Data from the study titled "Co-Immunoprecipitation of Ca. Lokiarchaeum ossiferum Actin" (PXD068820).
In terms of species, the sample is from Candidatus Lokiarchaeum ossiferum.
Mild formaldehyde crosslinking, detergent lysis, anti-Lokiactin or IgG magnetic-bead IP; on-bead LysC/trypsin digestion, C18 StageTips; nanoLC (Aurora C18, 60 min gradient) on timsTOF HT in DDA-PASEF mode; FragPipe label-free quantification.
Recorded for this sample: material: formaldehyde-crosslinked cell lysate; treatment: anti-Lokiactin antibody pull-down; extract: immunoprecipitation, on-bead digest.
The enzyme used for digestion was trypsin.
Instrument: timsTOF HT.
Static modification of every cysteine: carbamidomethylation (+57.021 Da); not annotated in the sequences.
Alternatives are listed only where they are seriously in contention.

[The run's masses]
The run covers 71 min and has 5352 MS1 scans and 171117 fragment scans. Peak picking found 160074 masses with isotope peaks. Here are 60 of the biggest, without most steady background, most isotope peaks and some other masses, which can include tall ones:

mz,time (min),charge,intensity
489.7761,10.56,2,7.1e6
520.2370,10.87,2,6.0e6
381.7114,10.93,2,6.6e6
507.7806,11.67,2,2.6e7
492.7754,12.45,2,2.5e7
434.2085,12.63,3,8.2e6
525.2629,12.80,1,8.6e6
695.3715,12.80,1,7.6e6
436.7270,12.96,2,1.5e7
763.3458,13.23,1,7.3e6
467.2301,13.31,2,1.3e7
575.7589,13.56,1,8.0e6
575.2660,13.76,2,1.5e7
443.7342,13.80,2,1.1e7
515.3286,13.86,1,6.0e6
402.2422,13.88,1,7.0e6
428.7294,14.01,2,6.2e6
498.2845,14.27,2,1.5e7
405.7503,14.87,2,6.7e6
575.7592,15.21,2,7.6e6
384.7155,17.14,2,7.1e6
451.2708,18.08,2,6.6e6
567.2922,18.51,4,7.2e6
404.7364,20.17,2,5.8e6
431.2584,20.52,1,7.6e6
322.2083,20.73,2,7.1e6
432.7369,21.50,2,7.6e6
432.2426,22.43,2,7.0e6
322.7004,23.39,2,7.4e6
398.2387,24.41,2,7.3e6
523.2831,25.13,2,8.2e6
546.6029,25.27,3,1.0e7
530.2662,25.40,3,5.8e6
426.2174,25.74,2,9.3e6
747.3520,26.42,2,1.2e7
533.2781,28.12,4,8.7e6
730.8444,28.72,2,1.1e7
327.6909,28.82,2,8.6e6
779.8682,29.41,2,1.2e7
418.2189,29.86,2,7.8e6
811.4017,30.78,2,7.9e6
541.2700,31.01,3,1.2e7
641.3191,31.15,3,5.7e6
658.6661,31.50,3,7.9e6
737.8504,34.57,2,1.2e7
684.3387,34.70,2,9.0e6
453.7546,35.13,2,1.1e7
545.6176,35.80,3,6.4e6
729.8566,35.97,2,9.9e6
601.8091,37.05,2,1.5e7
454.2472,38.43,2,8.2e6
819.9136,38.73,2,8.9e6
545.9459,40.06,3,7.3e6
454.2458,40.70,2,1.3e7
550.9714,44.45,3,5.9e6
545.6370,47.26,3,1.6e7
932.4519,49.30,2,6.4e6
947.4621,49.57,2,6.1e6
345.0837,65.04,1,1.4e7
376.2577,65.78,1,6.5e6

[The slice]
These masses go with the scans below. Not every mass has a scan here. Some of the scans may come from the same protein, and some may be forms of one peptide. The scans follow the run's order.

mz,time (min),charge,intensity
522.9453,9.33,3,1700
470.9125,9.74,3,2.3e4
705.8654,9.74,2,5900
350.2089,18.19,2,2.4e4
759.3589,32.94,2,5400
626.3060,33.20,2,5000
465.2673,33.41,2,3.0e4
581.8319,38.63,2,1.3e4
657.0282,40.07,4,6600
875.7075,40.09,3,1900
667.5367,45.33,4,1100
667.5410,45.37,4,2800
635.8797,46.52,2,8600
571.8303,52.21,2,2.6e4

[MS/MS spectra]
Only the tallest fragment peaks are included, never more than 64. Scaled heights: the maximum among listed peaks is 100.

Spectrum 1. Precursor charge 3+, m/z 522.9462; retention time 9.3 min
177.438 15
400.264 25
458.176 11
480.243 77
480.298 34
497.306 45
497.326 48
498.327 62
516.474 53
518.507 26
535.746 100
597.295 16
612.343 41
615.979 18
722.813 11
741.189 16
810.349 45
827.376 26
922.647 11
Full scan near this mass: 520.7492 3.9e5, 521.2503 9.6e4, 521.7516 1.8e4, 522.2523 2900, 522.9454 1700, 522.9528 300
Proposed peptide: KPQENTEKDPPKR, strong, 90%
Identified fragments: y3 400.264; y12+++ 480.243; b5 597.295; y5 612.343; b7-NH3 810.349; b7 827.376

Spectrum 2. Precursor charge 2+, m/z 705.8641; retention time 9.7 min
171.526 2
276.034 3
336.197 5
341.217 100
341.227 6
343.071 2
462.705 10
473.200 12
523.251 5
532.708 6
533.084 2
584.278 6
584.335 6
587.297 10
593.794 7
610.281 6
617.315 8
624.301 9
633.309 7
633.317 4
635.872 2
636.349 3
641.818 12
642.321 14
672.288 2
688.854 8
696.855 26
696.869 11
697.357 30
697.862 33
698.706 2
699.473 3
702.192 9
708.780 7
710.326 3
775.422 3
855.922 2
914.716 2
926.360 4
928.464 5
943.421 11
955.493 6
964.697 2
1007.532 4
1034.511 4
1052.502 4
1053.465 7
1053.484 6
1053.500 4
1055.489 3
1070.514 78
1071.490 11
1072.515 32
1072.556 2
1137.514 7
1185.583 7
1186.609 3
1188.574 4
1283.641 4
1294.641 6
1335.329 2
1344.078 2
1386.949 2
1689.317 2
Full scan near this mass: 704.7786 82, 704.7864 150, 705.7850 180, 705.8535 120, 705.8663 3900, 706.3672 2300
Proposed peptide: KPQENTEKDPPK, very strong, 98%
Identified fragments: b3-H2O 336.197; y3 341.217; QENT internal 473.200; b10++ 584.278; y5 584.335; b11-NH3++ 624.301; y11-NH3++ 633.309; y11++ 641.818; y11++ 13C 642.321; prec-H2O++ 696.855; prec-NH3++ 697.357; prec-NH3++ 13C 697.862; y8 928.464; b8 955.493; b9-H2O 1052.502; b9-NH3 1053.484; b9-H2O 13C 1053.500; b9 1070.514; y10 1185.583

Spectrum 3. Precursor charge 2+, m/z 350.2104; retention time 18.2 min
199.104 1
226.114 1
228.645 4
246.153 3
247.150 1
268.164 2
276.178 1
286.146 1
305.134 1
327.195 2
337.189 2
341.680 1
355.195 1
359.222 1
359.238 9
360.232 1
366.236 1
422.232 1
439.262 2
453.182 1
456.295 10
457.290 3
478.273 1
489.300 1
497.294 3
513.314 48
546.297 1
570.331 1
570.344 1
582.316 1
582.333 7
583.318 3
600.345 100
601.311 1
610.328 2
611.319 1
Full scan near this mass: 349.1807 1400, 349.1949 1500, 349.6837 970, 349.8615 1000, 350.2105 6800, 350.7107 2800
Proposed peptide: VSGPIAR, very strong, 99%
Identified fragments: y2 246.153; GPI internal 268.164; SGPI internal 355.195; y3 359.238; y4-NH3 439.262; y4 456.295; y5 513.314; y6-H2O 582.333; y6-NH3 583.318; y6 600.345

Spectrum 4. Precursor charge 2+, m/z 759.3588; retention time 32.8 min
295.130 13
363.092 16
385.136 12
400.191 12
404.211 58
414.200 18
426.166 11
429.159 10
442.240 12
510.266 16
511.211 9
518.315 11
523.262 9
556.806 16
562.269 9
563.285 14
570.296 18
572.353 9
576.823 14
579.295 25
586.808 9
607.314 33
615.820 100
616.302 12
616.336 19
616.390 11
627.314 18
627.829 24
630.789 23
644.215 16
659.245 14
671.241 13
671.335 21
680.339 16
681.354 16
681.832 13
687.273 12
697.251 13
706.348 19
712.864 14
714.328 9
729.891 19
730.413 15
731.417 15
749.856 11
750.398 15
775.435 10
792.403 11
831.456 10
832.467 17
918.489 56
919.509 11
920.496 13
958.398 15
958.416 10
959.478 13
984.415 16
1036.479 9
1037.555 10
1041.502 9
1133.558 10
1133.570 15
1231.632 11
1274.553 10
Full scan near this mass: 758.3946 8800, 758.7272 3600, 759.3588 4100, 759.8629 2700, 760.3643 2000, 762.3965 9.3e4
Proposed peptide: none found

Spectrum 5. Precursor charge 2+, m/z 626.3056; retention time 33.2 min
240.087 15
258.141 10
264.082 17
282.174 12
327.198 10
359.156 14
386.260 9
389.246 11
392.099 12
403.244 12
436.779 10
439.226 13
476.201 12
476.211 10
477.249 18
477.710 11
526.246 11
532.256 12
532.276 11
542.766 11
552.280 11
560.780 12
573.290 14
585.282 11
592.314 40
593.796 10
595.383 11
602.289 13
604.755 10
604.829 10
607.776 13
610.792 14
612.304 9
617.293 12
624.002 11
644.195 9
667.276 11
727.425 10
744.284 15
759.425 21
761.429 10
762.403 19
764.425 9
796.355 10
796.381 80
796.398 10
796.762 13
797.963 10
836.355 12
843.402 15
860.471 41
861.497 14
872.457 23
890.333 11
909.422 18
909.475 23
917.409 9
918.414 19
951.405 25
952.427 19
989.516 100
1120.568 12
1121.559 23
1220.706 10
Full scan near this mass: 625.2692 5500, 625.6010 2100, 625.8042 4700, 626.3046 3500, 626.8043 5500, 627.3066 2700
Proposed peptide: MMETEQIIEK, very strong, 99%
Identified fragments: y2-H2O 258.141; TEQ internal 359.156; y3 389.246; y9++ 560.780; prec-H2O++ 617.293; y6 759.425; y7 860.471; y8 989.516; y9 1120.568

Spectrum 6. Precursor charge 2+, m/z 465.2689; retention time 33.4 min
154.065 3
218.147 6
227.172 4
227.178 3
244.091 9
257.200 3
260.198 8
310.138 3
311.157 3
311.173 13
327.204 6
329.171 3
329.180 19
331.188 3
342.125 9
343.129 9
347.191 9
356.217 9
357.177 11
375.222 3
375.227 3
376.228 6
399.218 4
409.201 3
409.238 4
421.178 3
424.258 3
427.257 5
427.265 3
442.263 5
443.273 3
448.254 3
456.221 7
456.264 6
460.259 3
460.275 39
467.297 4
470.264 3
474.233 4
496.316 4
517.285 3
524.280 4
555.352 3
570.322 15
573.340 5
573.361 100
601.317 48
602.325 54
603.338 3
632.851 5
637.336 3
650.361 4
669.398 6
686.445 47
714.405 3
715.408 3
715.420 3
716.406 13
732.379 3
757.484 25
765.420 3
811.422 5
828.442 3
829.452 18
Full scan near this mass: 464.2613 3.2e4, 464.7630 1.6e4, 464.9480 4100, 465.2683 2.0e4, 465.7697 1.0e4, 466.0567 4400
Proposed peptide: GDAILIEAK, very strong, 99%
Identified fragments: y2 218.147; b3 244.091; y3-H2O 329.180; y3 347.191; LIE internal 356.217; b4 357.177; LIEA internal 427.257; y4-H2O 442.263; prec-H2O++ 456.264; y4 460.275; b5 470.264; y5-H2O 555.352; y5 573.361; y6 686.445; y7 757.484; b8-H2O 765.420
Looks chimeric with: VNIPEDLK [z=2] - y2 260.198; b3 327.204; y3 375.222; b4 424.258; y5 601.317; y6 714.405; y7 828.442

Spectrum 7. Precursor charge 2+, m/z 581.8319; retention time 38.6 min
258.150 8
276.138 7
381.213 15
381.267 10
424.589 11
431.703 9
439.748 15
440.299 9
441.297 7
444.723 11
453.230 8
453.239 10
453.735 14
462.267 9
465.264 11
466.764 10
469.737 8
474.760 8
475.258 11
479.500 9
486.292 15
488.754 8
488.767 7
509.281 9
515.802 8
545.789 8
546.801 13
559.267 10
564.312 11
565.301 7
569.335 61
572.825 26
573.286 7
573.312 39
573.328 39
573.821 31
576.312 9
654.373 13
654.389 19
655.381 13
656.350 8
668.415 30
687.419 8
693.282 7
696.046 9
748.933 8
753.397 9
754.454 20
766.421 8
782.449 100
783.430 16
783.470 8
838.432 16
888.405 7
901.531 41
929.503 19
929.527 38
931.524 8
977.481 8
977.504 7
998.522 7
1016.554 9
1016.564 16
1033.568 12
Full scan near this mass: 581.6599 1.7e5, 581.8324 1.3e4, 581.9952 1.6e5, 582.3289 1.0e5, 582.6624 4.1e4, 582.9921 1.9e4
Proposed peptide: RGILEVNFSK, very strong, 99%
Identified fragments: y3 381.213; b4 440.299; b8++ 465.264; y8-NH3++ 466.764; b5 569.335; prec-H2O++ 572.825; prec-NH3++ 573.312; y5-H2O 576.312; b6 668.415; a7 754.454; b7 782.449; a8 901.531; b8 929.527; y8-H2O 931.524; b9-H2O 998.522; b9 1016.554

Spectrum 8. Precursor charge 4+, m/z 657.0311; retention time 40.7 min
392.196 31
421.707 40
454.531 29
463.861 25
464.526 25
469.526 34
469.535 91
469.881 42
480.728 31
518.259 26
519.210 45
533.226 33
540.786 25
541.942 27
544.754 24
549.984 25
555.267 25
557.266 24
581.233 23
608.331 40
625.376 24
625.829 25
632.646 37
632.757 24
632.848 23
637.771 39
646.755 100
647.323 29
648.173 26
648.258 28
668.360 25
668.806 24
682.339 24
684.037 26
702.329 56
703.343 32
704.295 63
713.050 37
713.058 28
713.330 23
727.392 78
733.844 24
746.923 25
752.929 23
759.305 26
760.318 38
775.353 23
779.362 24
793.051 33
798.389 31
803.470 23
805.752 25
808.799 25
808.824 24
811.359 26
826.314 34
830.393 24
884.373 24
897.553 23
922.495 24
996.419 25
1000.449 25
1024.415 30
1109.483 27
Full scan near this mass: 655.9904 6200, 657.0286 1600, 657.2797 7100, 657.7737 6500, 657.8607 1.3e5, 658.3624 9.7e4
Proposed peptide: MHYTHGCHGPNPQMFQFYMNK, strong, 90%
Identified fragments: y3 392.196; b12+++ 463.861; b4 533.226; y4 555.267; b11++ 646.755; y5 702.329; b13++ 759.305; y6 830.393

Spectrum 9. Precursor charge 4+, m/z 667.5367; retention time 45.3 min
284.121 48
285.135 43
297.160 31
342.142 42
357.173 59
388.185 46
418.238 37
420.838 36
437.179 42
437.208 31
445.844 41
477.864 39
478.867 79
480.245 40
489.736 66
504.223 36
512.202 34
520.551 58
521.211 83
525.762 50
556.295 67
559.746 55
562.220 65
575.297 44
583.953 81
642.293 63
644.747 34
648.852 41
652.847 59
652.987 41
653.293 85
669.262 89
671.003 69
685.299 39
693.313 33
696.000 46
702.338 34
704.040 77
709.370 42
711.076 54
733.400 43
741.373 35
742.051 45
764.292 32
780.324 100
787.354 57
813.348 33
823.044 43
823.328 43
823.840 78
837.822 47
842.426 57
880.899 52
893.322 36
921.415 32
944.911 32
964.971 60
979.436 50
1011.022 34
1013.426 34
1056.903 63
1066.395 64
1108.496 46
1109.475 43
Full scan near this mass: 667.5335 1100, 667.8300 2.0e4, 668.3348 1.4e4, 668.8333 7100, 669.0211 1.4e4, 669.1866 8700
Against scan 8, this peptide measures about 42.02 Da heavier. Recurring here: that scan's y5. Shifted by that mass, divided by the ion's charge: scan 8's b12+++ to 477.864, b13++ to 780.324.
Proposed peptide: (+42.01)-MHYTHGCHGPNPQMFQFYMNK, strong, 85%; alternatively something else, very weak, 15%
Identified fragments: b12+++ 477.864; b13+++ 520.551; b9++ 562.220; y5-NH3 685.299; y5 702.338; b13++ 780.324; y6-NH3 813.348; b8 1066.395; y8 1108.496

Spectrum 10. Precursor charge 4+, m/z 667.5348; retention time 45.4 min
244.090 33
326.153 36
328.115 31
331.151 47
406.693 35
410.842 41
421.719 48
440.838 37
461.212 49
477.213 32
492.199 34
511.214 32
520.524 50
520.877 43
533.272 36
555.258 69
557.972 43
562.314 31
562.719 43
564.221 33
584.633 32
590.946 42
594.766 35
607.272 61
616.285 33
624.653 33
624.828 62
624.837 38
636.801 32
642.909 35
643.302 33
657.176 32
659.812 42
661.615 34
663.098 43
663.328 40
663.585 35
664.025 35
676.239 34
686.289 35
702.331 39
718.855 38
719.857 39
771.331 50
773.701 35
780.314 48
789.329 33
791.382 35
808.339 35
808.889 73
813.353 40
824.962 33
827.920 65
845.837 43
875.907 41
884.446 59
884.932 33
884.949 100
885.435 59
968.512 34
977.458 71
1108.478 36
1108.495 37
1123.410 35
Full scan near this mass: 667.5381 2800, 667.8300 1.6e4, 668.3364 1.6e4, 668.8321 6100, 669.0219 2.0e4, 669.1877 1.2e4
The same precursor as scan 9 and at about the same time. Recurring here: scan 9's b13++, y5 and y8.
Proposed peptide: (+42.01)-MHYTHGCHGPNPQMFQFYMNK, strong, 90%
Identified fragments: y4 555.258; b14+++ 564.221; y5 702.331; b13++ 780.314; y6-NH3 813.353; b14++ 845.837; y7 977.458; y8 1108.495; b9 1123.410

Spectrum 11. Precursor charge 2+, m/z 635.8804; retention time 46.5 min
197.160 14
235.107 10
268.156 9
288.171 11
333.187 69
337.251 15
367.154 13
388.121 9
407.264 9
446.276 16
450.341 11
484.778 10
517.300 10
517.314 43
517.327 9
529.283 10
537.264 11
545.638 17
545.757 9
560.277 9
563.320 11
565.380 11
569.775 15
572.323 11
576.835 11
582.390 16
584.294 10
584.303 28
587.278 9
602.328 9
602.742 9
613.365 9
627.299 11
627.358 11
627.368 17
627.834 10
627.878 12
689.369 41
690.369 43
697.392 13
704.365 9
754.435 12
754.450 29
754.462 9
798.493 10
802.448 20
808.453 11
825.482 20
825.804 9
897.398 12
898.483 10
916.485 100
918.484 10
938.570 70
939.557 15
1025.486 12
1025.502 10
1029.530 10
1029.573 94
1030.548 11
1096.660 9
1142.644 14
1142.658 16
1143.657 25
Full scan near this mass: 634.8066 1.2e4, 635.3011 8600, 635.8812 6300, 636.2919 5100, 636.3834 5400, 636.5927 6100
Proposed peptide: KIINIGDAIWK, very strong, 99%
Identified fragments: y3 446.276; y4 517.314; y10-NH3++ 563.320; b5-NH3 565.380; b5 582.390; prec-NH3++ 627.368; y6 689.369; b7 754.450; y7 802.448; b8-NH3 808.453; b8 825.482; y8-H2O 898.483; y8 916.485; b9 938.570; y9 1029.573; y10 1142.658

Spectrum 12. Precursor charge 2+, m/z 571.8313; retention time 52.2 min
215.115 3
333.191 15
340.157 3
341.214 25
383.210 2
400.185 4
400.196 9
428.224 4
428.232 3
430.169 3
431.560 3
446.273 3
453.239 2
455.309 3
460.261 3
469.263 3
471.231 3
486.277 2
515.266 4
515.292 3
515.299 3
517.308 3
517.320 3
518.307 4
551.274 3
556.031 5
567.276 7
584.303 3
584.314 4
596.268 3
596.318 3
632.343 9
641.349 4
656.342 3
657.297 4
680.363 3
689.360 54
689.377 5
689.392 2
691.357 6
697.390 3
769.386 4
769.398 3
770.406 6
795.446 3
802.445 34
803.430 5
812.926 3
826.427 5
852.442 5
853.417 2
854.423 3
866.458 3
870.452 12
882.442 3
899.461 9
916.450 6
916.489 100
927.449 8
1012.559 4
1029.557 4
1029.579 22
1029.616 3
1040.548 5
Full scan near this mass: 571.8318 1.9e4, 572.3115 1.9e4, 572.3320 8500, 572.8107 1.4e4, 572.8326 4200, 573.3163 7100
Against scan 11, this peptide measures about 128.10 Da lighter. Recurring here: scan 11's y3, y4, y6, y7, y8 and y9. Shifted by that mass: scan 11's b8 to 697.390 (b7 here).
Proposed peptide: IINIGDAIWK, very strong, 99%
Identified fragments: y2 333.191; b3 341.214; NIGD internal 400.185; y3 446.273; y9++ 515.292; y4 517.308; y5 632.343; b7-NH3 680.363; y6 689.360; b7 697.390; y7 802.445; y8-NH3 899.461; y8 916.489; y9-NH3 1012.559; y9 1029.579

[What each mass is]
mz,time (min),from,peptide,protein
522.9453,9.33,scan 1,KPQENTEKDPPKR,SHSP domain-containing protein (A0ABY6HP02)
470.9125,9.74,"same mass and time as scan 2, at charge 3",KPQENTEKDPPK,SHSP domain-containing protein (A0ABY6HP02)
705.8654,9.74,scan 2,KPQENTEKDPPK,SHSP domain-containing protein (A0ABY6HP02)
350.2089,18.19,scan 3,VSGPIAR,rpl14
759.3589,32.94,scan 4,unknown,-
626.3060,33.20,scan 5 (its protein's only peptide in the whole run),MMETEQIIEK,Uncharacterized protein (A0ABY6HS93) (rests on one peptide)
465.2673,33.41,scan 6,GDAILIEAK,SHSP domain-containing protein (A0ABY6HP02)
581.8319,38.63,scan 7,RGILEVNFSK,SHSP domain-containing protein (A0ABY6HP02)
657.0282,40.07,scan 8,MHYTHGCHGPNPQMFQFYMNK,SHSP domain-containing protein (A0ABY6HP02)
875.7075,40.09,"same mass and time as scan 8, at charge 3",MHYTHGCHGPNPQMFQFYMNK,SHSP domain-containing protein (A0ABY6HP02)
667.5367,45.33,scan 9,(+42.01)-MHYTHGCHGPNPQMFQFYMNK,SHSP domain-containing protein (A0ABY6HP02)
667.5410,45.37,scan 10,(+42.01)-MHYTHGCHGPNPQMFQFYMNK,SHSP domain-containing protein (A0ABY6HP02)
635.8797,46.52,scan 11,KIINIGDAIWK,SHSP domain-containing protein (A0ABY6HP02)
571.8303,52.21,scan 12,IINIGDAIWK,SHSP domain-containing protein (A0ABY6HP02)

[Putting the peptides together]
- Scans 1, 2, 6, 7, 8, 9, 10, 11 and 12: 7 peptides of SHSP domain-containing protein (NEF87_001540, A0ABY6HP02). These scans cover residues 1-21, 57-78, 80-90 and 114-123 of its 135 residues.